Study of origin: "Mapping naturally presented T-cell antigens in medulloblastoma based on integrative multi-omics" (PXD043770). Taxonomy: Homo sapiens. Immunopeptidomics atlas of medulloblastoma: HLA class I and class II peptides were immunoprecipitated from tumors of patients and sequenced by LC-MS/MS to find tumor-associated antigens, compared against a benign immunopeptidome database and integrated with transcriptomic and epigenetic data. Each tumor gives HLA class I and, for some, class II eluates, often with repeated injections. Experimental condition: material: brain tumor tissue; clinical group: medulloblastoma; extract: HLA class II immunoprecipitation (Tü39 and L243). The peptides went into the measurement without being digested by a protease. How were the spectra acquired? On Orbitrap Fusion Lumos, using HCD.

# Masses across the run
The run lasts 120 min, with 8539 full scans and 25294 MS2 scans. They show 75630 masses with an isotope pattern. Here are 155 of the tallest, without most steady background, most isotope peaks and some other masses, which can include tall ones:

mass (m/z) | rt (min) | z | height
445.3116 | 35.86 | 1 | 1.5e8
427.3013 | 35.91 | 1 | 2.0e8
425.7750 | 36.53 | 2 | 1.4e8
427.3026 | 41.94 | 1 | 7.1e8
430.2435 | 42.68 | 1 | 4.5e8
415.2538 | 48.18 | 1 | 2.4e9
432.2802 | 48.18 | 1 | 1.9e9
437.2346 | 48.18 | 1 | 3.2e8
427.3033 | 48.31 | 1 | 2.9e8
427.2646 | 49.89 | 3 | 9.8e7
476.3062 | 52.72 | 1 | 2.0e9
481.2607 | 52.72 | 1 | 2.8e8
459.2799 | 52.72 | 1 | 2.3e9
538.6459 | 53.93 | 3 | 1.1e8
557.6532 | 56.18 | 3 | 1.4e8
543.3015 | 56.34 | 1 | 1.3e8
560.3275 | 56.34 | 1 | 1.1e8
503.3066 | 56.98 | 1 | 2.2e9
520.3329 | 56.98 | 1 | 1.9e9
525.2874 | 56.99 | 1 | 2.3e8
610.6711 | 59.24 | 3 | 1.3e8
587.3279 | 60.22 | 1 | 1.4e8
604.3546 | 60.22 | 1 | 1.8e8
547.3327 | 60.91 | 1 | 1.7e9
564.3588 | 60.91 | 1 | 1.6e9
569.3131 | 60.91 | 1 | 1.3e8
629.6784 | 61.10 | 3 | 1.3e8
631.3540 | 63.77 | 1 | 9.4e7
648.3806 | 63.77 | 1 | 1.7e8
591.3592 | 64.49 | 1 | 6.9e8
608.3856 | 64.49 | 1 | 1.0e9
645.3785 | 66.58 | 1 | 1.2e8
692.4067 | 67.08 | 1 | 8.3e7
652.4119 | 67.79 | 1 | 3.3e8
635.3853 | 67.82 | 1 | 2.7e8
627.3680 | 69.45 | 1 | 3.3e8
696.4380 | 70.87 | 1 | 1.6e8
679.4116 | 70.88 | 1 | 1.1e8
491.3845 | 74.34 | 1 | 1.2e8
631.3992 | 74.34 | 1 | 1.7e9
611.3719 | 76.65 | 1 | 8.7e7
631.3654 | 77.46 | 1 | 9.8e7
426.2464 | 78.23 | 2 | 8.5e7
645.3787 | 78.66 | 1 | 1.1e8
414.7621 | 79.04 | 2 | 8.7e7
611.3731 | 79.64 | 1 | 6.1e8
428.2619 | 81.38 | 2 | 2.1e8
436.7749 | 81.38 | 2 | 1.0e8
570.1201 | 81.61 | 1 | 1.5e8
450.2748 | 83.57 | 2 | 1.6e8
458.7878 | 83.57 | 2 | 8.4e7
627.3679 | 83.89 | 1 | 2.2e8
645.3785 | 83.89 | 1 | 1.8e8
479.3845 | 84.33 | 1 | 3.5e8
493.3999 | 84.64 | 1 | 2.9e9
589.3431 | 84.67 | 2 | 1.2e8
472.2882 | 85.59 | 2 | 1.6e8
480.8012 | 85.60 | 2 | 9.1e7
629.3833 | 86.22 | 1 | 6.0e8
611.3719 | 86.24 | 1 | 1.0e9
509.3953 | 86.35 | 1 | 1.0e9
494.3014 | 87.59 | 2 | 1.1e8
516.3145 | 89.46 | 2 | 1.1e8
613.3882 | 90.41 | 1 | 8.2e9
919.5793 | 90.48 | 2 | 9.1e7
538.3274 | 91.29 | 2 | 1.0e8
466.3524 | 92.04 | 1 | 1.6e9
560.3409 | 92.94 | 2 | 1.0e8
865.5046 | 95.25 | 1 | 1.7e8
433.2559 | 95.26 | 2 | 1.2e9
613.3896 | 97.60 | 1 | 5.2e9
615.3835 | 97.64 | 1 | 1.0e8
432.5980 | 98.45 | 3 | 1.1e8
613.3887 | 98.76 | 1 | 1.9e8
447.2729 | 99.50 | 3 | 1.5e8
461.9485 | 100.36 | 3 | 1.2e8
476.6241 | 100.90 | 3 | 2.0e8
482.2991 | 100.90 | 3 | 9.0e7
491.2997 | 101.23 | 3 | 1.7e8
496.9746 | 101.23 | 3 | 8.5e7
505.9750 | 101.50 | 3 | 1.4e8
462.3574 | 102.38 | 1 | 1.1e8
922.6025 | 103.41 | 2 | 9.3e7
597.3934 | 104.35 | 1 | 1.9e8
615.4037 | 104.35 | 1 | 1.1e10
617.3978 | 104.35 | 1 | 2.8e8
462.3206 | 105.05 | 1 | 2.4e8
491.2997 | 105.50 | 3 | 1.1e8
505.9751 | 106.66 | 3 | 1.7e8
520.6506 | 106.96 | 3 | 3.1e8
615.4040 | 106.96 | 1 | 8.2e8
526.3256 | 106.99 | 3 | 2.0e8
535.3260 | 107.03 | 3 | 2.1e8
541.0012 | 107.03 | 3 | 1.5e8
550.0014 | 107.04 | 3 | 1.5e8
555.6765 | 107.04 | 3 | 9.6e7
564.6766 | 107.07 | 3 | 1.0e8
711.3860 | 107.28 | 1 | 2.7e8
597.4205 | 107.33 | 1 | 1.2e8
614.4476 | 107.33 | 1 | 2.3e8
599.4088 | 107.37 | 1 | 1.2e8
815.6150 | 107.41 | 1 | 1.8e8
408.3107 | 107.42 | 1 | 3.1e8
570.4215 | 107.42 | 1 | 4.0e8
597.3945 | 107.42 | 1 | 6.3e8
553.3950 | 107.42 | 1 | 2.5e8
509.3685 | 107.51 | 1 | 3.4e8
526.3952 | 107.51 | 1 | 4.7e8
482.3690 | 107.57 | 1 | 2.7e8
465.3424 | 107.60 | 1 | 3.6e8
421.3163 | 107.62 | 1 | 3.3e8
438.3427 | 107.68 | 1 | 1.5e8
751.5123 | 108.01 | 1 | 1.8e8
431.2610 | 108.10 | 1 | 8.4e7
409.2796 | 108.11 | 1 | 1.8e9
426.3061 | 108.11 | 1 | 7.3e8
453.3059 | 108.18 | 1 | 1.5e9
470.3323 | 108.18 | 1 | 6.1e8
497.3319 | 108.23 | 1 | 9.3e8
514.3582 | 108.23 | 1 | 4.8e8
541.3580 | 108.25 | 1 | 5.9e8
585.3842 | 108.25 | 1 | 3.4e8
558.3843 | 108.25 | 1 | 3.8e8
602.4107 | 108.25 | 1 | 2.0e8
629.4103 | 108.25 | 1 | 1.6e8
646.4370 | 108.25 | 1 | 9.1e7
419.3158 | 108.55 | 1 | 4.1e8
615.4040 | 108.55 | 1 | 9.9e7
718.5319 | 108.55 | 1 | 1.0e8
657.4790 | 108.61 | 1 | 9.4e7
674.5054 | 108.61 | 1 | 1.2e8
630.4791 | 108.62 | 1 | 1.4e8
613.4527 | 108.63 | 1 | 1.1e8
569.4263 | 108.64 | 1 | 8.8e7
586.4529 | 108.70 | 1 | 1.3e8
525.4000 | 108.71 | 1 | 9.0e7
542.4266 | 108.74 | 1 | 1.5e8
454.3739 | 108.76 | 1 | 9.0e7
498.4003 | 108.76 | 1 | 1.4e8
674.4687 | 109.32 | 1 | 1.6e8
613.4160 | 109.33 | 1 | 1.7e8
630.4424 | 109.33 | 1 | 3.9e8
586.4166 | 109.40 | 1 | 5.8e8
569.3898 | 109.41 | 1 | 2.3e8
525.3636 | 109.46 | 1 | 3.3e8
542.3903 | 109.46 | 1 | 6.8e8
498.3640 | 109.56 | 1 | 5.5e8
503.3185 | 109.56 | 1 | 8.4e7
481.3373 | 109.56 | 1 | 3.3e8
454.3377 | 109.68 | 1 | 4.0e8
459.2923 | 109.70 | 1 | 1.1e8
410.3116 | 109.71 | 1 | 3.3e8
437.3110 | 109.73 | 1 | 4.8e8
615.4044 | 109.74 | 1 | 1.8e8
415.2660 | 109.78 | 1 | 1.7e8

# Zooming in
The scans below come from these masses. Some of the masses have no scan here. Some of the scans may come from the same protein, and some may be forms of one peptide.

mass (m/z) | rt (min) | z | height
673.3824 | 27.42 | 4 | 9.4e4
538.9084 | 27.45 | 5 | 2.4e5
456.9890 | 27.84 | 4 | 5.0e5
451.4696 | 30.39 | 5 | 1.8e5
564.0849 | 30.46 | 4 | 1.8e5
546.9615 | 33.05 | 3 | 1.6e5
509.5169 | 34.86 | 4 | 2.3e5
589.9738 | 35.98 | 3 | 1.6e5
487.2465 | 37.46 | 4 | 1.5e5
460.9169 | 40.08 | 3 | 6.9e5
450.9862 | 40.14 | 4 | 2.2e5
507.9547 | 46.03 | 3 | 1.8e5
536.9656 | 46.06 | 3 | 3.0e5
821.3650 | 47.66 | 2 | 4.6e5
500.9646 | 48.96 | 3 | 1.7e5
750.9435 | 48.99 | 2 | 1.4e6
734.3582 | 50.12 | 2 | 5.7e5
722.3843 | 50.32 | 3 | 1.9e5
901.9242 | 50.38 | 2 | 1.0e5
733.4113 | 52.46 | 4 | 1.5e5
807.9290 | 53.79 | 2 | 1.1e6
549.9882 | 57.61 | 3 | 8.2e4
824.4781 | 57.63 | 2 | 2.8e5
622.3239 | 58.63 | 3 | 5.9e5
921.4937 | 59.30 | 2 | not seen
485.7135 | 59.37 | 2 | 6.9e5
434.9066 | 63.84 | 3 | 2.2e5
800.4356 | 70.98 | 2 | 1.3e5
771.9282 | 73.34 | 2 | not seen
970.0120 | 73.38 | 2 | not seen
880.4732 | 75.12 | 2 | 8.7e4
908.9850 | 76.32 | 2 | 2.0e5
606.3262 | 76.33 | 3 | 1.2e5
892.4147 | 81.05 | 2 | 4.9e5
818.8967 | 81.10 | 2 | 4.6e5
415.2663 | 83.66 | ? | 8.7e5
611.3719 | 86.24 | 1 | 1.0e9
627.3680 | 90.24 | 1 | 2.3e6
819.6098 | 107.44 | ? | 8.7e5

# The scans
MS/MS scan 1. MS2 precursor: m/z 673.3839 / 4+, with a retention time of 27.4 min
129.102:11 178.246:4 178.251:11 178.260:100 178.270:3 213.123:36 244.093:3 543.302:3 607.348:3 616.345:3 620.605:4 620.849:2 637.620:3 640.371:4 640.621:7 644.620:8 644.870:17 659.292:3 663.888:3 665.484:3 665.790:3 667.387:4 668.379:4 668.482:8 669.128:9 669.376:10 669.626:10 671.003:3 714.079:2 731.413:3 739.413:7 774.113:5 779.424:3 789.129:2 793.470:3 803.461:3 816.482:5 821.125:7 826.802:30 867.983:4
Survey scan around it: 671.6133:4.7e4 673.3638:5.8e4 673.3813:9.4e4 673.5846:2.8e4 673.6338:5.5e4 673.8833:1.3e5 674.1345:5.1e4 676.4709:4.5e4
Labelled peaks:
y2: 213.123
y7: 793.470
y13^2+: 739.413
y14^2+: 803.461
y15^2+: 867.983
y21^3+: 816.482
b2: 244.093
b9^2+: 543.302
b10^2+: 607.348
b13^2+: 779.424
b21^3+: 826.802
p-NH3^4+: 669.128
p-NH3^4+ isotope: 669.376
p-NH3^4+ 2nd isotope: 669.626
Candidate sequences:
1) DQKKKEAKEKGTWVQLKRQPAPP (good, 90%)

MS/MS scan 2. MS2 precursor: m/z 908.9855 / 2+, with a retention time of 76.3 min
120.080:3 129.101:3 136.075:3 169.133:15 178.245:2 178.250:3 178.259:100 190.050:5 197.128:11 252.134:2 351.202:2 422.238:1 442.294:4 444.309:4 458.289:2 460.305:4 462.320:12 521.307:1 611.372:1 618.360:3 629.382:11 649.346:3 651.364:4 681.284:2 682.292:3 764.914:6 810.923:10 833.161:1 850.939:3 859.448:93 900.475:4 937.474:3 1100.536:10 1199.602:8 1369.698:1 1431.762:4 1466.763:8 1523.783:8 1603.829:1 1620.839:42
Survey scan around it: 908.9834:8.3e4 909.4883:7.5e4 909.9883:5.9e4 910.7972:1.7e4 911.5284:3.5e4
Labelled peaks:
y8: 937.474
y9: 1100.536
y10: 1199.602
y12: 1369.698
y13: 1466.763
y14: 1523.783
y15: 1620.839
y15^2+: 810.923
y16^2+: 859.448
b2: 197.128
b4: 351.202
b7: 618.360
y16-NH3^2+: 850.939
a2: 169.133
p-NH3^2+: 900.475
int PPG: 252.134
int PGPGL: 422.238
int PGPGLV: 521.307
imm(Y): 136.075
Candidate sequences:
1) VPPGPGLVYVTRYLDNG (firm, 99%)

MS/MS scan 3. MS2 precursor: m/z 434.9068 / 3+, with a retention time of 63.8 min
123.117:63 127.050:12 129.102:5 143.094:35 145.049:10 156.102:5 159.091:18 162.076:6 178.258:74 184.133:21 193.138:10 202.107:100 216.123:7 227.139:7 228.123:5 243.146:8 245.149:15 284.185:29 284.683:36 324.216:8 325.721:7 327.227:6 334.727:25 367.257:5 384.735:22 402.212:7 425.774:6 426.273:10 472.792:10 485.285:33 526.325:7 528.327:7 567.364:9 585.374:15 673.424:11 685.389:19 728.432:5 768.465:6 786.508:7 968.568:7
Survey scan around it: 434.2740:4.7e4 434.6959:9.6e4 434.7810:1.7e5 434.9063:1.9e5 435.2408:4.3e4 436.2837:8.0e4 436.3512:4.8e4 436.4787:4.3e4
Labelled peaks:
y6: 673.424
y7: 786.508
y9^2+: 472.792
y1-H2O: 129.102
imm(W): 159.091
Candidate sequences:
1) GDWSALGKLLDK (good, 90%)

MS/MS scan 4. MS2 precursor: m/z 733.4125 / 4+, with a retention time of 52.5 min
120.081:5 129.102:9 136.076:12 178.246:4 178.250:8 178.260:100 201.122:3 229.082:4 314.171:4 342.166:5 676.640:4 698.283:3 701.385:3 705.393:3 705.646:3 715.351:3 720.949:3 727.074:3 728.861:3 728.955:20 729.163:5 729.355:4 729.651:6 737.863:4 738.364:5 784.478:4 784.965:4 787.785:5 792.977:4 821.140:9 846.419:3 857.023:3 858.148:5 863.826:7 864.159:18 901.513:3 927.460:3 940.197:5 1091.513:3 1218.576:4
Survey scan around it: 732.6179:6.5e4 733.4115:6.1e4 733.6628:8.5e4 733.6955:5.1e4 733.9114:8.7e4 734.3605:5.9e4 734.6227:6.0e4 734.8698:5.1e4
Labelled peaks:
y12^2+: 728.955
y13^2+: 792.977
y14^2+: 857.023
y20^3+: 821.140
y21^3+: 863.826
y22^3+: 901.513
b2: 229.082
b3: 342.166
b8: 927.460
b10: 1218.576
b12^2+: 737.863
y13-NH3^2+: 784.478
b12-H2O^2+: 728.861
b12-NH3^2+: 729.355
a3: 314.171
p-NH3^4+: 729.163
imm(F): 120.081
imm(Y): 136.076
b12^2+ isotope: 738.364
y21^3+ isotope: 864.159
Candidate sequences:
1) (ac)-ADIQTERAYQKQPTIFQNKKRVLL (good, 90%)

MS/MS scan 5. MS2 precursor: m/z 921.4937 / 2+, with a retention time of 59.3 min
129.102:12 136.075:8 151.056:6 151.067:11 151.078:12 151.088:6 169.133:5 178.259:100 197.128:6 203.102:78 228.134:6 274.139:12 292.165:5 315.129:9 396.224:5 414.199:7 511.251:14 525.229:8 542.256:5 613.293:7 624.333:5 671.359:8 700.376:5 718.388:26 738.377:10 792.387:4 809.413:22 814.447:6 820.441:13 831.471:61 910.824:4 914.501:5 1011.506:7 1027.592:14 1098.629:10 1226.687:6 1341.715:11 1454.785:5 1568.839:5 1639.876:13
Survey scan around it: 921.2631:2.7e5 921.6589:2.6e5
Labelled peaks:
y2: 203.102
y3: 274.139
y10: 1011.506
b2: 228.134
b7: 718.388
b8: 831.471
b10: 1027.592
b11: 1098.629
b12: 1226.687
b13: 1341.715
b13^2+: 671.359
b14: 1454.785
b15: 1568.839
b16: 1639.876
b16^2+: 820.441
b7-H2O: 700.376
b8-NH3: 814.447
int PV-CO: 169.133
int PV: 197.128
int YK: 292.165
int AQD: 315.129
int PVAQ: 396.224
int VAQD: 414.199
int PVAQD: 511.251
int PVAQDL: 624.333
imm(Y): 136.075
Candidate sequences:
1) LNGAYKAIPVAQDLNAPS (firm, 99%)

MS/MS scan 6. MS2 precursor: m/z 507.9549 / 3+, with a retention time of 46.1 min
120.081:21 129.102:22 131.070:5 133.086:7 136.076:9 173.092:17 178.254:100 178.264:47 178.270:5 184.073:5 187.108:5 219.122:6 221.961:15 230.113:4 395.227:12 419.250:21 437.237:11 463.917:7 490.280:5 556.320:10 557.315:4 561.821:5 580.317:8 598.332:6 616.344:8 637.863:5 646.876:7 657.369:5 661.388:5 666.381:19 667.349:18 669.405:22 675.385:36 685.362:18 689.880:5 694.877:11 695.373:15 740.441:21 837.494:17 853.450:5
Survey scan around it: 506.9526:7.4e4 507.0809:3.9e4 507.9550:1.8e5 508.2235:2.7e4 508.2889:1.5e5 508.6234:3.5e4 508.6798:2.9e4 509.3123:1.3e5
Labelled peaks:
y2: 173.092
y3: 230.113
y6: 556.320
y7: 669.405
y8: 740.441
y9: 837.494
y9^2+: 419.250
b6: 598.332
b7: 685.362
b9: 853.450
b11^2+: 561.821
b13^2+: 646.876
b14^2+: 675.385
b6-H2O: 580.317
b7-H2O: 667.349
b13-H2O^2+: 637.863
b14-H2O^2+: 666.381
a7: 657.369
Candidate sequences:
1) EGLRAASPALRLGGPG (firm, 99%)

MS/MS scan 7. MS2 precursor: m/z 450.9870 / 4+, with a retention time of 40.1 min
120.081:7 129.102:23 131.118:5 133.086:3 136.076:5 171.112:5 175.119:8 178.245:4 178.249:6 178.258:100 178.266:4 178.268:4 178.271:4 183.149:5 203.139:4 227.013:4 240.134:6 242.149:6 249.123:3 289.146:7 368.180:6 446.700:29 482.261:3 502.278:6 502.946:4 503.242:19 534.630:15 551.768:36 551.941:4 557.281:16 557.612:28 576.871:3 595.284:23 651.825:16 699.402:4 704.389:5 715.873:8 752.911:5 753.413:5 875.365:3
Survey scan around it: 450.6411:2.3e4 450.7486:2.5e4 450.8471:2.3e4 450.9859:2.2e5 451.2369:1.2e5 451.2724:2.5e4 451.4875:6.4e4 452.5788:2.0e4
Labelled peaks:
y1: 175.119
y4^2+: 289.146
y7^2+: 446.700
y8^2+: 503.242
y9^2+: 551.768
y9^3+: 368.180
y10^2+: 595.284
y11^2+: 651.825
y12^2+: 715.873
b2: 242.149
b6: 699.402
y7-NH3: 875.365
b4-NH3: 482.261
Candidate sequences:
1) LQEKLSPLGEEMRDR (firm, 99%)

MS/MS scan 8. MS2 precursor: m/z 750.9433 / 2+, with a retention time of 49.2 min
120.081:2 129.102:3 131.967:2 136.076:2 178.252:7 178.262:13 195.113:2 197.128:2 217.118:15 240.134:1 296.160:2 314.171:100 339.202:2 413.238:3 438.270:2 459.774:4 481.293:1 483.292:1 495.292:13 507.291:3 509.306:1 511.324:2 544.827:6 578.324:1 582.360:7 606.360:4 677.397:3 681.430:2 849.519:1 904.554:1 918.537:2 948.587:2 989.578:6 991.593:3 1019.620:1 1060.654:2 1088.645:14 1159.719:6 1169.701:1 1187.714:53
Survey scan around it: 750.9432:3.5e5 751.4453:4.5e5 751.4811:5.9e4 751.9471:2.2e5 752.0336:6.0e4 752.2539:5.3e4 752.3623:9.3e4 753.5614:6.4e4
Labelled peaks:
y2: 217.118
y3: 314.171
y4: 413.238
b2: 197.128
b5: 511.324
b6: 582.360
b10: 918.537
b10^2+: 459.774
b11: 989.578
b11^2+: 495.292
b12: 1088.645
b12^2+: 544.827
b13: 1187.714
y3-H2O: 296.160
b13-H2O: 1169.701
a12: 1060.654
a13: 1159.719
int PP: 195.113
int APA: 240.134
int VAPA: 339.202
int PAAVV: 438.270
int PSKVA: 483.292
int PAPAAV: 507.291
Candidate sequences:
1) VPSKVAPAPAAVVPPT (firm, 99%)

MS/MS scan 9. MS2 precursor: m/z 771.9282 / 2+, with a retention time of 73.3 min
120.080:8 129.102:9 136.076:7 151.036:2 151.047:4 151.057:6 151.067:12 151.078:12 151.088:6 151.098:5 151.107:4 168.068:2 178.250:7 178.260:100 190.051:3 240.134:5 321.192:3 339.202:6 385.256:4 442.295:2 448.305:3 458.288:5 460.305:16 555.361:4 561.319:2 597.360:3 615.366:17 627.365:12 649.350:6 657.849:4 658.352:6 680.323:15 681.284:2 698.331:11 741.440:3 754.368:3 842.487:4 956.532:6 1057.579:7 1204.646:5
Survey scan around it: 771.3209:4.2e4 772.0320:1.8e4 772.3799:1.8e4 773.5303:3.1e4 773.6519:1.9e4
Labelled peaks:
y3: 385.256
y5: 555.361
y6: 741.440
y7: 842.487
y8: 956.532
y9: 1057.579
y10: 1204.646
b2: 240.134
b3: 339.202
b11^2+: 657.849
b3-H2O: 321.192
imm(F): 120.080
Candidate sequences:
1) (pyro)-QKVFTNTWAVRIP (firm, 99%)

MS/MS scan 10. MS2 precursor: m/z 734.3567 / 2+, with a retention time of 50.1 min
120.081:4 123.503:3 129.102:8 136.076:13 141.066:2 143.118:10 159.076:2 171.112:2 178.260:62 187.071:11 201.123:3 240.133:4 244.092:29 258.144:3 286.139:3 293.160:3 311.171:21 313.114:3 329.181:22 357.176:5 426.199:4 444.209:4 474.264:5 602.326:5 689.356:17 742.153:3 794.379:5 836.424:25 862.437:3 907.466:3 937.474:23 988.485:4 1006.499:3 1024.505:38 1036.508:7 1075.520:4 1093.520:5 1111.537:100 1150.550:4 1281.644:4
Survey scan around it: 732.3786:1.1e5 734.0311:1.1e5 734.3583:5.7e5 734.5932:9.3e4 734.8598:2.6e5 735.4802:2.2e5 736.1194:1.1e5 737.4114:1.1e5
Labelled peaks:
y4: 474.264
y5: 602.326
y6: 689.356
y7: 836.424
y8: 937.474
y9: 1024.505
y10: 1111.537
y12: 1281.644
b2: 187.071
b3: 244.092
b4: 357.176
b5: 444.209
b11: 1150.550
y9-H2O: 1006.499
y10-H2O: 1093.520
b5-H2O: 426.199
a2: 159.076
a4: 329.181
int GI-CO: 143.118
int GI: 171.112
int IS: 201.123
int GIS-H2O: 240.133
int GIS: 258.144
int DGI: 286.139
imm(F): 120.081
Candidate sequences:
1) ADGISSTFSQRIEG (firm, 99%)

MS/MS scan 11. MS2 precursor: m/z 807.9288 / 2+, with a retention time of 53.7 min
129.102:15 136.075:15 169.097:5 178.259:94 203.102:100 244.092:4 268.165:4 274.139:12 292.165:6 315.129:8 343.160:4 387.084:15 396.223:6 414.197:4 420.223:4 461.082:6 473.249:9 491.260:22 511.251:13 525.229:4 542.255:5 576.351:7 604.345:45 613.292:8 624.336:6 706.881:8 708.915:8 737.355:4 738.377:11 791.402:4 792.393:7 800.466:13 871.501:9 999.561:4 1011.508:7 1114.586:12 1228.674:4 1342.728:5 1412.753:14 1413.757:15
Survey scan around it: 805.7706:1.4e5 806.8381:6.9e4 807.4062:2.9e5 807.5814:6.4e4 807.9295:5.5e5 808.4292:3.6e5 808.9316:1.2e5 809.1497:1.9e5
Compared with scan 5, the neutral mass is about 227.13 Da lighter. The peaks in common include scan 5's y2, y3 and y10. Moved by the same mass: scan 5's b7 to 491.260 (b5 here), b8 to 604.345 (b6 here), b10 to 800.466 (b8 here), b11 to 871.501 (b9 here), b12 to 999.561 (b10 here).
Labelled peaks:
y2: 203.102
y3: 274.139
y10: 1011.508
b4: 420.223
b5: 491.260
b6: 604.345
b8: 800.466
b9: 871.501
b10: 999.561
b11: 1114.586
b14: 1412.753
b14^2+: 706.881
b5-H2O: 473.249
a6: 576.351
int AP: 169.097
int QD: 244.092
int PVA: 268.165
int YK: 292.165
int AQD: 315.129
int DLN: 343.160
int PVAQ: 396.223
int VAQD: 414.197
int PVAQD: 511.251
int PVAQDL: 624.336
imm(Y): 136.075
b14 isotope: 1413.757
Candidate sequences:
1) GAYKAIPVAQDLNAPS (firm, 99%)

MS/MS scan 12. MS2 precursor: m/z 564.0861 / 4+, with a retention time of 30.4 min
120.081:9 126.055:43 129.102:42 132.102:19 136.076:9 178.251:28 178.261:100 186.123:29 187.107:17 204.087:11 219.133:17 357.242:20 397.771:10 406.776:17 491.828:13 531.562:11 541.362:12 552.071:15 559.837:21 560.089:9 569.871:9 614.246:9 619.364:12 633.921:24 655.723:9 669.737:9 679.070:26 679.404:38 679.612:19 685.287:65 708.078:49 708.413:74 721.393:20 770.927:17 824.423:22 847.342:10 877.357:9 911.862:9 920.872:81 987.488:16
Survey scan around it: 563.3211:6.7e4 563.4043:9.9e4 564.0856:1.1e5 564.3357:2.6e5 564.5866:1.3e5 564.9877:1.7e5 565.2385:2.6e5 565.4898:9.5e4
Labelled peaks:
y1: 132.102
y2: 219.133
y8: 824.423
y9: 987.488
y14^2+: 721.393
y15^2+: 770.927
b6^2+: 357.242
b7^2+: 406.776
b9^2+: 491.828
b10^2+: 541.362
b11^2+: 569.871
b12^2+: 633.921
b19^3+: 679.070
b20^3+: 708.078
b7-H2O^2+: 397.771
imm(Y): 136.076
b19^3+ isotope: 679.404
b20^3+ isotope: 708.413
Candidate sequences:
1) AKRTKKVGIVGKYGTRYGASL (good, 90%)

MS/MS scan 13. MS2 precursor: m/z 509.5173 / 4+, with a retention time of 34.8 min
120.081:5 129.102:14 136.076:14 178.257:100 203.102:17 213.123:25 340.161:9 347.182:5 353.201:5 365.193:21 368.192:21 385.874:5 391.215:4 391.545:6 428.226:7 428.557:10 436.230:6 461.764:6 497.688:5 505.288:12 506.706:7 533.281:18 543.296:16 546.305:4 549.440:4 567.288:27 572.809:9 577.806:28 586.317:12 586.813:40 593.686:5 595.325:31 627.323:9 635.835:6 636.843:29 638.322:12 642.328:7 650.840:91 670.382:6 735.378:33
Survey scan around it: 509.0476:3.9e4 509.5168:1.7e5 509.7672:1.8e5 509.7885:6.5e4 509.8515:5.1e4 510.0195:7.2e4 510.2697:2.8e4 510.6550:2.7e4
Labelled peaks:
y2: 203.102
y3: 340.161
y5: 567.288
y6: 638.322
y7: 735.378
y7^2+: 368.192
b4: 428.226
b8^2+: 461.764
b9^2+: 543.296
b10^2+: 586.813
b10^3+: 391.545
b11^2+: 650.840
b10-H2O^2+: 577.806
b11-NH3^2+: 642.328
int NLH: 365.193
int ANLH: 436.230
int PANLH: 533.281
imm(Y): 136.076
Candidate sequences:
1) SPSRLPRQYSQPANLHPS (firm, 99%)

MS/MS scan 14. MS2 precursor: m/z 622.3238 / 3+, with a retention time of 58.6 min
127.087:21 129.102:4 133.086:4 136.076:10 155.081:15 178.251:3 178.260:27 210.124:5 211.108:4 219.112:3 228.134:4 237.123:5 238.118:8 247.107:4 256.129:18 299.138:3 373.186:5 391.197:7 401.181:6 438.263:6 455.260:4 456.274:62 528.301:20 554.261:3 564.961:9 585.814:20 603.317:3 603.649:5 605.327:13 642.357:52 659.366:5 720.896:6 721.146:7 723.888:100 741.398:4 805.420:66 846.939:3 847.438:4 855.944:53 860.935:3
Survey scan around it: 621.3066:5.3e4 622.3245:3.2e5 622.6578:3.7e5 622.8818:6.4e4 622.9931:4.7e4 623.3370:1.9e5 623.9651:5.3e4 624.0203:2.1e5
Labelled peaks:
y9^2+: 528.301
y10^2+: 585.814
y11^2+: 642.357
y12^2+: 723.888
y13^2+: 805.420
y14^2+: 855.944
y15^3+: 603.317
b2: 155.081
b3: 256.129
y14-H2O^2+: 846.939
y14-NH3^2+: 847.438
b3-H2O: 238.118
b4-H2O: 401.181
a2: 127.087
a3: 228.134
imm(Y): 136.076
y15^3+ isotope: 603.649
Candidate sequences:
1) GPTYYIDTNALRVPRE (good, 90%)

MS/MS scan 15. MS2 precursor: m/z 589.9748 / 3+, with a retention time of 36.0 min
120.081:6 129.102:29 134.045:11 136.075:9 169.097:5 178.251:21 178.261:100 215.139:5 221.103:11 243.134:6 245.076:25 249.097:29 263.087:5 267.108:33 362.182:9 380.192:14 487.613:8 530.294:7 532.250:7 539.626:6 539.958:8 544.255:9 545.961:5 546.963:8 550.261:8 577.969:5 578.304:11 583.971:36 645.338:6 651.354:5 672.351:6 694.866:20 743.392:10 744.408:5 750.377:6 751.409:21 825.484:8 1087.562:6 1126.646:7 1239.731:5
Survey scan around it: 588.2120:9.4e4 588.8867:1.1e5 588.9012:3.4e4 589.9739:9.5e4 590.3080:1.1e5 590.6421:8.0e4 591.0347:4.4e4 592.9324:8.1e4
Labelled peaks:
y1: 134.045
y2: 263.087
y5: 544.255
y6: 672.351
y7: 743.392
y10: 1087.562
y12^2+: 651.354
y13^2+: 694.866
y14^2+: 751.409
y15^3+: 546.963
b2: 267.108
b3: 380.192
y2-H2O: 245.076
b2-H2O: 249.097
b3-H2O: 362.182
b5-H2O: 550.261
b7-H2O: 750.377
b14-H2O^2+: 744.408
p-H2O^3+: 583.971
int PA: 169.097
int TL: 215.139
int LE: 243.134
Candidate sequences:
1) EHLSTLSEKAKPALED (firm, 99%)

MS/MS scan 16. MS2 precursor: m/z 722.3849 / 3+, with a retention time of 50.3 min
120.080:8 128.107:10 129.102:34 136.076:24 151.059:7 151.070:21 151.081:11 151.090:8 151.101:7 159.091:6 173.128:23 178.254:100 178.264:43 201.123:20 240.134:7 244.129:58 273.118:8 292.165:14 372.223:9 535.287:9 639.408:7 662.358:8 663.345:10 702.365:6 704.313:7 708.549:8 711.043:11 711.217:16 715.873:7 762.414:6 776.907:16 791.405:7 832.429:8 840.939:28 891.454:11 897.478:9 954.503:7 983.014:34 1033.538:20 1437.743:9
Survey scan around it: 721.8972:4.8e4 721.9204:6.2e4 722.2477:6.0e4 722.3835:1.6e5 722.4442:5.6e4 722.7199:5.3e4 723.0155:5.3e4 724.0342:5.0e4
Labelled peaks:
y2: 244.129
y3: 372.223
y4: 535.287
y5: 663.345
y6: 762.414
y7: 891.454
y10^2+: 662.358
y12^2+: 776.907
y13^2+: 840.939
y15^2+: 954.503
y16^2+: 983.014
y17^2+: 1033.538
b2: 201.123
b12^2+: 702.365
y13-NH3^2+: 832.429
b3-H2O: 240.134
a2: 173.128
int TGN: 273.118
int YK: 292.165
imm(Y): 136.076
Candidate sequences:
1) VTGNLQTQRYLEVQYKPQ (firm, 99%)

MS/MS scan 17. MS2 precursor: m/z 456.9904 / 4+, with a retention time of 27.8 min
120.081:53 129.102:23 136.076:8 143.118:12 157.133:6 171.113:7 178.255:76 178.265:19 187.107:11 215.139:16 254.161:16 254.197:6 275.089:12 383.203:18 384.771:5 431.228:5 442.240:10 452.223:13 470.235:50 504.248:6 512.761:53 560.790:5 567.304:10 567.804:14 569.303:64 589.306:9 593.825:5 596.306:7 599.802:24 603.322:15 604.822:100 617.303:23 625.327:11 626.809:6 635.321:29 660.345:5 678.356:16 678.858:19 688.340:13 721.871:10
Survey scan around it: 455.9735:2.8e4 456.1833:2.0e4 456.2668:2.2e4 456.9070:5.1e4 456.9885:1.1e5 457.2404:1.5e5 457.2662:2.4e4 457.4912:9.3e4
Labelled peaks:
y7^2+: 431.228
y8^2+: 512.761
y9^2+: 569.303
y10^2+: 604.822
y11^2+: 678.356
y12^2+: 721.871
b2: 254.161
b3: 383.203
b4: 470.235
b5: 617.303
b6: 688.340
y8-NH3^2+: 504.248
y9-NH3^2+: 560.790
y10-NH3^2+: 596.306
b4-H2O: 452.223
a4: 442.240
a5: 589.306
a6: 660.345
imm(F): 120.081
imm(Y): 136.076
y11^2+ isotope: 678.858
Candidate sequences:
1) RPESFAIYKRTREDG (firm, 99%)

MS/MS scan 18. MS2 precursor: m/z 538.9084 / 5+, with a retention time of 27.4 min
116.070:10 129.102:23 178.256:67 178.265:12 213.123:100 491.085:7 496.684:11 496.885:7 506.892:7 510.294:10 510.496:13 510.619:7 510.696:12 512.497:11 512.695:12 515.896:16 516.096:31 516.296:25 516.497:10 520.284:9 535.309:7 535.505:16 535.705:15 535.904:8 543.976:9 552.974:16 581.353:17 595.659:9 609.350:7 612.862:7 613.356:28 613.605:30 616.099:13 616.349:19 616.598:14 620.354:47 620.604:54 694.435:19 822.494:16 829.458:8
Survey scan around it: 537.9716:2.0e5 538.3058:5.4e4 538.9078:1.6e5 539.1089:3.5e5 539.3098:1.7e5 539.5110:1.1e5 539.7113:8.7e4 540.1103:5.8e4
Labelled peaks:
y1: 116.070
y2: 213.123
b14^3+: 552.974
b15^3+: 595.659
p-H2O^5+: 535.309
p-NH3^5+: 535.505
p-NH3^5+ isotope: 535.705
p-NH3^5+ 2nd isotope: 535.904
Candidate sequences:
1) DQKKKEAKEKGTWVQLKRQPAPP (tentative, 60%)

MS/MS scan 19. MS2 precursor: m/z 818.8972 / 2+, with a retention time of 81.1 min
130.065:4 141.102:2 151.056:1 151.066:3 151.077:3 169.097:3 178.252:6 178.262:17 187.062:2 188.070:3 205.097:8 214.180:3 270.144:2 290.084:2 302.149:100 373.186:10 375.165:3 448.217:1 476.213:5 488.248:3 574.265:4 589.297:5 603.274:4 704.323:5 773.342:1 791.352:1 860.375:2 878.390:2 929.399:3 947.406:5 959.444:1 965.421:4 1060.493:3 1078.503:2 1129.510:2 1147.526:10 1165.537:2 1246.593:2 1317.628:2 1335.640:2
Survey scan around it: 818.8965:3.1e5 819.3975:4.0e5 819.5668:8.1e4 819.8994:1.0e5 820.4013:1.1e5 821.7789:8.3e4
Labelled peaks:
y1: 205.097
y2: 302.149
y3: 373.186
b4: 476.213
b5: 589.297
b6: 704.323
b7: 791.352
b8: 878.390
b9: 965.421
b10: 1078.503
b11: 1165.537
b13: 1335.640
b7-H2O: 773.342
b8-H2O: 860.375
b9-H2O: 947.406
b10-H2O: 1060.493
b11-H2O: 1147.526
b12-H2O: 1246.593
b13-H2O: 1317.628
a4: 448.217
int AP-CO: 141.102
int AP: 169.097
int PNY: 375.165
int PNYI: 488.248
int PNYID: 603.274
Candidate sequences:
1) TPNYIDSSSLSVAPW (firm, 99%)

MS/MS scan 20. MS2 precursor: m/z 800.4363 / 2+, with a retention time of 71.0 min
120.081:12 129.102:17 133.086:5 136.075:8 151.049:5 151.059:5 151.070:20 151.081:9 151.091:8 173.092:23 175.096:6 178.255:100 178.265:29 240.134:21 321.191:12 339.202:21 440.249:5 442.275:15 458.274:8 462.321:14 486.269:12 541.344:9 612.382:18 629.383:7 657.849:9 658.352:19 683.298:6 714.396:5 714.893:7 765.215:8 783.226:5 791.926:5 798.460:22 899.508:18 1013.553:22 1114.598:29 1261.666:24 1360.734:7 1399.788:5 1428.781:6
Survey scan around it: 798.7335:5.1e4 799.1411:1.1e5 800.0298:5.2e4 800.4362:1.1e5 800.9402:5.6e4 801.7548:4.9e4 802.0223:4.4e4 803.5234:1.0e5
Against scan 9, this peptide measures about 57.02 Da heavier. Shared peaks include that scan's b2, b3 and b11^2+. Moved by the same mass: that scan's y3 to 442.275 (y4 here), y5 to 612.382 (y6 here), y6 to 798.460 (y7 here), y7 to 899.508 (y8 here), y8 to 1013.553 (y9 here).
Labelled peaks:
y2: 173.092
y4: 442.275
y5: 541.344
y6: 612.382
y7: 798.460
y8: 899.508
y9: 1013.553
y10: 1114.598
y11: 1261.666
y12: 1360.734
b2: 240.134
b3: 339.202
b4: 486.269
b11^2+: 657.849
b12^2+: 714.396
b3-H2O: 321.191
a4: 458.274
p-NH3^2+: 791.926
imm(F): 120.081
b12^2+ isotope: 714.893
Candidate sequences:
1) (pyro)-QKVFTNTWAVRIPG (firm, 99%)

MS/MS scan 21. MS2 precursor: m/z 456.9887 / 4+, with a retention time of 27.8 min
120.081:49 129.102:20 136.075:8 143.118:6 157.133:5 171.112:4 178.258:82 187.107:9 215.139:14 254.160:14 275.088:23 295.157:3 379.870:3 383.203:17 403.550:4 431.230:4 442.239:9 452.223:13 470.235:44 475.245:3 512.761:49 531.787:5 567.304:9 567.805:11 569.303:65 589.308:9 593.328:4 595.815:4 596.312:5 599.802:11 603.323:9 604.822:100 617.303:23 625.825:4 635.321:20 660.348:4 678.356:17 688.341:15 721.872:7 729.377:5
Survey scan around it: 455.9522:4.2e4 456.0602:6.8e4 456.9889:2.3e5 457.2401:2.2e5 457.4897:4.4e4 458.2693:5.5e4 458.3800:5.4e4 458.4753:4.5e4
The same precursor as scan 17 and at about the same time. Shared peaks include scan 17's b5, b6, y7^2+, y8^2+, y9^2+, y10^2+, y11^2+ and y12^2+.
Labelled peaks:
y7^2+: 431.230
y8^2+: 512.761
y9^2+: 569.303
y9^3+: 379.870
y10^2+: 604.822
y10^3+: 403.550
y11^2+: 678.356
y12^2+: 721.872
b2: 254.160
b3: 383.203
b4: 470.235
b5: 617.303
b6: 688.341
y10-H2O^2+: 595.815
y10-NH3^2+: 596.312
b4-H2O: 452.223
a4: 442.239
a5: 589.308
a6: 660.348
imm(F): 120.081
imm(Y): 136.075
Candidate sequences:
1) RPESFAIYKRTREDG (firm, 99%)

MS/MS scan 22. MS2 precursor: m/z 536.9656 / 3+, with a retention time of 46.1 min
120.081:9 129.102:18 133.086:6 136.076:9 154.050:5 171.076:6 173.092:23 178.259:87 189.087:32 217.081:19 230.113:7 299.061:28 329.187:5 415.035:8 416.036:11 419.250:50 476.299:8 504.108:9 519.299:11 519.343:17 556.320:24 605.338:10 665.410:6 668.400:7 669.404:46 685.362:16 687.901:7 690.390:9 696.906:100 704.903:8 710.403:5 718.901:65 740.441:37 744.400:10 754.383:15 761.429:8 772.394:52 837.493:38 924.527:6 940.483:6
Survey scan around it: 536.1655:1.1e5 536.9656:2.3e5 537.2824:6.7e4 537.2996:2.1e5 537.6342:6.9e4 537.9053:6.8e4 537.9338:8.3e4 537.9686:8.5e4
Against scan 6, this peptide measures about 87.03 Da heavier. The peaks in common include that scan's y2, y3, y6, y7, y8, y9 and y9^2+. Moved by the same mass, divided by the ion's charge: that scan's b6 to 685.362 (b7 here), b7 to 772.394 (b8 here), b9 to 940.483 (b10 here), b11^2+ to 605.338 (b12^2+ here), b13^2+ to 690.390 (b14^2+ here).
Labelled peaks:
y2: 173.092
y3: 230.113
y6: 556.320
y7: 669.404
y8: 740.441
y9: 837.493
y9^2+: 419.250
y10: 924.527
y14^2+: 668.400
y15^2+: 696.906
y16^2+: 761.429
b2: 217.081
b7: 685.362
b8: 772.394
b10: 940.483
b12^2+: 605.338
b14^2+: 690.390
b15^2+: 718.901
y15-H2O^2+: 687.901
b8-H2O: 754.383
a2: 189.087
a8: 744.400
Candidate sequences:
1) SEGLRAASPALRLGGPG (firm, 99%)

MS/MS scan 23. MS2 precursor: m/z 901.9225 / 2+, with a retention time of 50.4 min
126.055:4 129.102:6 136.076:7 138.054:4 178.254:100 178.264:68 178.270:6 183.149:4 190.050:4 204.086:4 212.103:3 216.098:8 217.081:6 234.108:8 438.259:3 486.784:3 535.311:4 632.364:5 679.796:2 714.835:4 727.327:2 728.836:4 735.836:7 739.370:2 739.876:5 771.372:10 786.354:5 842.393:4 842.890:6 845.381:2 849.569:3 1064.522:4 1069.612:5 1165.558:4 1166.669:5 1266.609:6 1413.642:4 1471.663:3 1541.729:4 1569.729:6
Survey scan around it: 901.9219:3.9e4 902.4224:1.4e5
Labelled peaks:
y2: 234.108
y15^2+: 845.381
b9: 1064.522
b10: 1165.558
b11: 1266.609
b12: 1413.642
b13^2+: 735.836
b14: 1569.729
b15^2+: 842.393
y2-H2O: 216.098
y2-NH3: 217.081
b13-NH3^2+: 727.327
a2: 183.149
a14: 1541.729
imm(Y): 136.076
b15^2+ isotope: 842.890
Candidate sequences:
1) LPNGDFRYTTTM(ox)GVNT (firm, 99%)

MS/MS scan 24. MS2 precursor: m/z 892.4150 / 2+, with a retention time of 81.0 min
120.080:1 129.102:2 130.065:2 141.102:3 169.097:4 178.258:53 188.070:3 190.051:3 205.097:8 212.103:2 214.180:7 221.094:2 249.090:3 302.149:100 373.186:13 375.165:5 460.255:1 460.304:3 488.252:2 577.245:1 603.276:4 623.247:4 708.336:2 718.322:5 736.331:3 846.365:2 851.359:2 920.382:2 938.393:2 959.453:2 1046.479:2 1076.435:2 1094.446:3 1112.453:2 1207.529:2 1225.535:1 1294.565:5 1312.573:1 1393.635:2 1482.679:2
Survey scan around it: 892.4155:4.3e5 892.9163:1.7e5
Relative to scan 19, the neutral mass is about 147.04 Da heavier. Recurring here: scan 19's y1, y2 and y3. Moved by the same mass: scan 19's b4 to 623.247 (b5 here), b5 to 736.331 (b6 here), b6 to 851.359 (b7 here), b7 to 938.393 (b8 here), b9 to 1112.453 (b10 here).
Labelled peaks:
y1: 205.097
y2: 302.149
y3: 373.186
b2: 249.090
b5: 623.247
b6: 736.331
b7: 851.359
b8: 938.393
b10: 1112.453
b11: 1225.535
b12: 1312.573
b14: 1482.679
b6-H2O: 718.322
b8-H2O: 920.382
b10-H2O: 1094.446
b11-H2O: 1207.529
b12-H2O: 1294.565
b13-H2O: 1393.635
a2: 221.094
a6: 708.336
int AP-CO: 141.102
int AP: 169.097
int PN: 212.103
int PNY: 375.165
int PNYI: 488.252
int PNYID: 603.276
Candidate sequences:
1) M(ox)TPNYIDSSSLSVAPW (firm, 99%)

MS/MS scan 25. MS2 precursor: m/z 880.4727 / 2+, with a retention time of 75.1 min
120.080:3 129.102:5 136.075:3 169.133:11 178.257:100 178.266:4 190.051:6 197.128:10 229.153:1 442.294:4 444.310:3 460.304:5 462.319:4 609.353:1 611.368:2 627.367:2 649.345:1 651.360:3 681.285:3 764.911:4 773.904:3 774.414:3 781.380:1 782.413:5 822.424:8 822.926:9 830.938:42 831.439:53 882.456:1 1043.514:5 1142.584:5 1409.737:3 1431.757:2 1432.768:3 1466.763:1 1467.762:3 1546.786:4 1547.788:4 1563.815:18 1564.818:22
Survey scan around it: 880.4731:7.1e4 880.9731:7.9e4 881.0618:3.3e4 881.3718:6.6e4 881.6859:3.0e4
Relative to scan 2, this peptide measures about 57.03 Da lighter. The peaks in common include scan 2's b2. Shifted by that mass: that scan's y9 to 1043.514 (y8 here), y10 to 1142.584 (y9 here), y13 to 1409.737 (y12 here), y14 to 1466.763 (y13 here), y15 to 1563.815 (y14 here).
Labelled peaks:
y6: 781.380
y8: 1043.514
y9: 1142.584
y12: 1409.737
y13: 1466.763
y14: 1563.815
y14^2+: 782.413
y15^2+: 830.938
b2: 197.128
y14-NH3: 1546.786
y14-NH3^2+: 773.904
y15-NH3^2+: 822.424
a2: 169.133
imm(Y): 136.075
y15-NH3^2+ isotope: 822.926
y15^2+ isotope: 831.439
y14-NH3 isotope: 1547.788
y14 isotope: 1564.818
Candidate sequences:
1) VPPGPGLVYVTRYLDN (good, 90%)

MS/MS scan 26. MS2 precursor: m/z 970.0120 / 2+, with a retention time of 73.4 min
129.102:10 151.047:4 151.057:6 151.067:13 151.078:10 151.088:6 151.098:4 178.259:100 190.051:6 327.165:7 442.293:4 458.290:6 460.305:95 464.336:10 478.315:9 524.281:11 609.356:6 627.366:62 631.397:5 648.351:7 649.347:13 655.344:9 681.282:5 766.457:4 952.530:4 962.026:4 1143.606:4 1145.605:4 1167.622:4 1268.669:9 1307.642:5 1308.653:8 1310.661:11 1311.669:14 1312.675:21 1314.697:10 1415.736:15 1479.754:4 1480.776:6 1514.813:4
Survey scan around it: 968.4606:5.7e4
Labelled peaks:
y4: 327.165
y8: 766.457
y9: 952.530
y11: 1167.622
y12: 1268.669
y13: 1415.736
y14: 1514.813
b5: 524.281
b2-H2O: 151.047
Candidate sequences:
1) (pyro)-QGQKVFTNTWAVRIPGGP (good, 90%)

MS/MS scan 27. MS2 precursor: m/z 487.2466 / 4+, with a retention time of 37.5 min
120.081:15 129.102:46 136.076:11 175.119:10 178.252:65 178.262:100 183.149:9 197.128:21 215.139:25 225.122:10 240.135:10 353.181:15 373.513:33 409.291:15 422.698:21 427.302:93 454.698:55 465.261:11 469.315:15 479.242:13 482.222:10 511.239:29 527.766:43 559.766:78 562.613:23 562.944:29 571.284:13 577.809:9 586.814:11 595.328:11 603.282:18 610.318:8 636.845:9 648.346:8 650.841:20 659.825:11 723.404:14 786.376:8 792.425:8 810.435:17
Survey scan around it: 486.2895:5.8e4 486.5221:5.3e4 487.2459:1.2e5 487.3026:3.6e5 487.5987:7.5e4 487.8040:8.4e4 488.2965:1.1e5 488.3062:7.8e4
Labelled peaks:
y1: 175.119
y7^2+: 454.698
y8^2+: 511.239
y9^2+: 559.766
y9^3+: 373.513
y10^2+: 603.282
y11^2+: 659.825
y7-CH4SO^2+: 422.698
y8-CH4SO^2+: 479.242
y9-CH4SO^2+: 527.766
y10-CH4SO^2+: 571.284
b2-H2O: 225.122
b3-H2O: 353.181
b4-H2O: 482.222
b5-H2O: 610.318
b6-H2O: 723.404
b7-H2O: 810.435
a2: 215.139
Candidate sequences:
1) ELQEKLSPLGEEM(ox)RDR (good, 90%)

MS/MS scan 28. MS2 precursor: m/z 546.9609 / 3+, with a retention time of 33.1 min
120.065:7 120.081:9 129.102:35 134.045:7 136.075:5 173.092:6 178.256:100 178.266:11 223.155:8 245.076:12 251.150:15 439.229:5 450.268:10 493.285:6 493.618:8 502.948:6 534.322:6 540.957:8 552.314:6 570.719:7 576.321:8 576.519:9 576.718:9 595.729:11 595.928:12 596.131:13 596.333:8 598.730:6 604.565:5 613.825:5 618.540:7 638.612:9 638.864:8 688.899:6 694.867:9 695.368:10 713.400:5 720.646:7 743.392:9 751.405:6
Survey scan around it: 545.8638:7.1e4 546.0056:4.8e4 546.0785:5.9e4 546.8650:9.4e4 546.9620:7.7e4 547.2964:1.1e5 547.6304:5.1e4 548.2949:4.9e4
Relative to scan 15, the neutral mass is about 129.04 Da lighter. The peaks in common include scan 15's y1, y7, y13^2+ and y14^2+. Shifted by that mass: scan 15's b3 to 251.150 (b2 here).
Labelled peaks:
y1: 134.045
y7: 743.392
y13^2+: 694.867
y14^2+: 751.405
b2: 251.150
b4: 439.229
b5: 552.314
b13^2+: 688.899
y2-H2O: 245.076
a2: 223.155
p-H2O^3+: 540.957
y13^2+ isotope: 695.368
Candidate sequences:
1) HLSTLSEKAKPALED (firm, 99%)

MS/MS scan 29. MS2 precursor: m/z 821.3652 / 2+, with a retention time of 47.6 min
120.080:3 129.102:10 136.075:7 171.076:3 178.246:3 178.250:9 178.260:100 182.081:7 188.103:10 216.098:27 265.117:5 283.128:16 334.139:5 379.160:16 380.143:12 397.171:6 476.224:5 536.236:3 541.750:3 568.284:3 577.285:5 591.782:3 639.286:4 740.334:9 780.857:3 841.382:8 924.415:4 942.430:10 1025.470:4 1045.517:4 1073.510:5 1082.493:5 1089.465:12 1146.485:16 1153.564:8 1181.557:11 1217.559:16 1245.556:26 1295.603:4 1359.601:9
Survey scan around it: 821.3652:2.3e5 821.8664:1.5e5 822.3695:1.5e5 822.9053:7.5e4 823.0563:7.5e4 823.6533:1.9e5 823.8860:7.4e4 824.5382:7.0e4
Labelled peaks:
y1: 182.081
y2: 283.128
y3: 397.171
b4: 476.224
b5: 639.286
b6: 740.334
b7: 841.382
b8: 942.430
b9: 1089.465
b10: 1146.485
b11: 1245.556
b12: 1359.601
y2-H2O: 265.117
y3-H2O: 379.160
y3-NH3: 380.143
y5-NH3: 536.236
b8-H2O: 924.415
b9-CH4SO: 1025.470
b10-CH4SO: 1082.493
b11-CH4SO: 1181.557
b12-CH4SO: 1295.603
a11: 1217.559
int NT-CO: 188.103
int NT: 216.098
int FRYT: 568.284
imm(F): 120.080
imm(Y): 136.075
Candidate sequences:
1) GDFRYTTTM(ox)GVNTY (firm, 99%)

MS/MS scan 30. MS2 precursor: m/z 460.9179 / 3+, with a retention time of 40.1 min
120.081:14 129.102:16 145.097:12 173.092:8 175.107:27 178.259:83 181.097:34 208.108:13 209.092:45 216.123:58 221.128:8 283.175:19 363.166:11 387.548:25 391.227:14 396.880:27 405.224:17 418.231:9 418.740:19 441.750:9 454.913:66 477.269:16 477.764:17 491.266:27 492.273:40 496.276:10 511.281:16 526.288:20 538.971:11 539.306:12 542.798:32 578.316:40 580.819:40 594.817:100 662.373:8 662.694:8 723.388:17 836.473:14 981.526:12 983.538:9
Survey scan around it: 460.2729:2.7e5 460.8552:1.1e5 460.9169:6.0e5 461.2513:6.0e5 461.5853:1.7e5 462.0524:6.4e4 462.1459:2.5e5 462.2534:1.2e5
Labelled peaks:
y2: 175.107
y7: 723.388
y8: 836.473
y8^2+: 418.740
y9: 983.538
y9^2+: 492.273
y10^2+: 542.798
y11^2+: 578.316
y12^3+: 418.231
b2-H2O: 208.108
b2-NH3: 209.092
b9-H2O^2+: 477.764
b10-H2O^2+: 526.288
b11-H2O^2+: 594.817
p-H2O^3+: 454.913
int AT-CO: 145.097
int AT: 173.092
imm(F): 120.081
Candidate sequences:
1) QPATFLARSPHVG (firm, 99%)

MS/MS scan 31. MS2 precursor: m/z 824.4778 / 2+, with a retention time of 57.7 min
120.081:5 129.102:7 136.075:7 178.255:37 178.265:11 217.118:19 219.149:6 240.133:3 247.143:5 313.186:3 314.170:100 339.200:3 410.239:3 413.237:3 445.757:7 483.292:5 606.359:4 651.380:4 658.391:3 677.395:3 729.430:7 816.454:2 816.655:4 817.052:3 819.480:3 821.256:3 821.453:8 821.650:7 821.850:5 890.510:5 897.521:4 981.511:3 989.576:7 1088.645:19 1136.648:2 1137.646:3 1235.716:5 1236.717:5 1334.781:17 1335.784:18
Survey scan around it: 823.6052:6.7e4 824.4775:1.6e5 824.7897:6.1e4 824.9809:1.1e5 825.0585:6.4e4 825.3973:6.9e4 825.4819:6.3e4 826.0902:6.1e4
Compared with scan 8, this peptide measures about 147.07 Da heavier. Shared peaks include scan 8's y2, y3 and y4. Moved by the same mass: that scan's b5 to 658.391 (b6 here), b6 to 729.430 (b7 here), b11 to 1136.648 (b12 here), b12 to 1235.716 (b13 here), b13 to 1334.781 (b14 here).
Labelled peaks:
y2: 217.118
y3: 314.170
y4: 413.237
b2: 247.143
b6: 658.391
b7: 729.430
b9: 897.521
b12: 1136.648
b13: 1235.716
b14: 1334.781
a2: 219.149
int APA: 240.133
int PSK: 313.186
int VAPA: 339.200
int PSKVA: 483.292
imm(F): 120.081
b12 isotope: 1137.646
b13 isotope: 1236.717
b14 isotope: 1335.784
Candidate sequences:
1) FVPSKVAPAPAAVVPPT (firm, 99%)

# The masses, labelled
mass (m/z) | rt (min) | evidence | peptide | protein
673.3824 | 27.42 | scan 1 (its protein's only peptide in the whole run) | DQKKKEAKEKGTWVQLKRQPAPP | RPL21 (rests on one peptide)
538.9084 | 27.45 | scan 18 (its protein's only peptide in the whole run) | DQKKKEAKEKGTWVQLKRQPAPP (uncertain) | RPL21, if the peptide is right (rests on one peptide)
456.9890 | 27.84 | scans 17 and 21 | RPESFAIYKRTREDG | LAMC1
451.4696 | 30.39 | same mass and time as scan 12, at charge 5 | AKRTKKVGIVGKYGTRYGASL | RPL37A
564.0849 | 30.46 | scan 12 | AKRTKKVGIVGKYGTRYGASL | RPL37A
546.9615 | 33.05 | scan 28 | HLSTLSEKAKPALED | APOA1
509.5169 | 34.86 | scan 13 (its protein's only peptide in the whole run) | SPSRLPRQYSQPANLHPS | KIAA1549L (rests on one peptide)
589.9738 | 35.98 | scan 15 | EHLSTLSEKAKPALED | APOA1
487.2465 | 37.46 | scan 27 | ELQEKLSPLGEEM(ox)RDR | APOA1
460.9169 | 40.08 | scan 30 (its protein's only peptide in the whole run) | QPATFLARSPHVG | GRN (rests on one peptide)
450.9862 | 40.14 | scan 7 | LQEKLSPLGEEMRDR | APOA1
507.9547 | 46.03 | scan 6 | EGLRAASPALRLGGPG | IDUA
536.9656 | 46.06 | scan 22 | SEGLRAASPALRLGGPG | IDUA
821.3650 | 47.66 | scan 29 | GDFRYTTTM(ox)GVNTY | C1R
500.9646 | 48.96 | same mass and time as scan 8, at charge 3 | VPSKVAPAPAAVVPPT | DLAT
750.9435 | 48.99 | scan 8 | VPSKVAPAPAAVVPPT | DLAT
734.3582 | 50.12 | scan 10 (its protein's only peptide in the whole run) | ADGISSTFSQRIEG | ITGA4 (rests on one peptide)
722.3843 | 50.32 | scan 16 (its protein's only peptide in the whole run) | VTGNLQTQRYLEVQYKPQ | CADM1 (rests on one peptide)
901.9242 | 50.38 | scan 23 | LPNGDFRYTTTM(ox)GVNT | C1R
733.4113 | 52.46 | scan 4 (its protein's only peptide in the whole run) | (ac)-ADIQTERAYQKQPTIFQNKKRVLL | RPS11 (rests on one peptide)
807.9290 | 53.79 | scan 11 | GAYKAIPVAQDLNAPS | SPP1
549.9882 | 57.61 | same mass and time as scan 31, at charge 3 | FVPSKVAPAPAAVVPPT | DLAT
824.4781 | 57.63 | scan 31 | FVPSKVAPAPAAVVPPT | DLAT
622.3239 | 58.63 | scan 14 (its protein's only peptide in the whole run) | GPTYYIDTNALRVPRE | ACTL6A (rests on one peptide)
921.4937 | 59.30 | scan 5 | LNGAYKAIPVAQDLNAPS | SPP1
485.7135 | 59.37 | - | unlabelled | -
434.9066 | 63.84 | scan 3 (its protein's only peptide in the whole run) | GDWSALGKLLDK | GJA1 (rests on one peptide)
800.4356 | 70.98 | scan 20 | (pyro)-QKVFTNTWAVRIPG | FURIN
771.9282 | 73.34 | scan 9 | (pyro)-QKVFTNTWAVRIP | FURIN
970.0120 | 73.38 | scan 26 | (pyro)-QGQKVFTNTWAVRIPGGP | FURIN
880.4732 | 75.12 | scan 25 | VPPGPGLVYVTRYLDN | IDUA
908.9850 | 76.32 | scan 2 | VPPGPGLVYVTRYLDNG | IDUA
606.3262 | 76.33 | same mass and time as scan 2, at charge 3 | VPPGPGLVYVTRYLDNG | IDUA
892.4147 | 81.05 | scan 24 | M(ox)TPNYIDSSSLSVAPW | GFRA1
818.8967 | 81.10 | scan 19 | TPNYIDSSSLSVAPW | GFRA1
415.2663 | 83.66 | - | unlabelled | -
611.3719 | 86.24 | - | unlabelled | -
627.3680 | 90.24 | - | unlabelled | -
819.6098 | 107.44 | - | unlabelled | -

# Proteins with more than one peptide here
- Scans 2, 6, 22 and 25: 4 peptides of Alpha-L-iduronidase (IDUA, P35475). These scans cover residues 206-222 and 463-479 of its 653 residues.
- Scans 5 and 11: 2 peptides of Osteopontin (SPP1, P10451). These scans cover residues 198-215 of its 314 residues.
- Scans 7, 15, 27 and 28: 4 peptides of Apolipoprotein A-I (APOA1, P02647). These scans cover residues 160-175 and 222-237 of its 267 residues.
- Scans 8 and 31: 2 peptides of Dihydrolipoyllysine-residue acetyltransferase component of pyruvate dehydrogenase complex, mitochondrial (DLAT, P10515). These scans cover residues 392-408 of its 647 residues.
- Scans 9, 20 and 26: 3 peptides of Furin (FURIN, P09958). These scans cover residues 25-42 of its 794 residues.
- Scans 19 and 24: 2 peptides of GDNF family receptor alpha-1 (GFRA1, P56159). These scans cover residues 297-312 of its 465 residues.
- Scans 23 and 29: 2 peptides of Complement C1r subcomponent (C1R, P00736). These scans cover residues 382-398 of its 705 residues.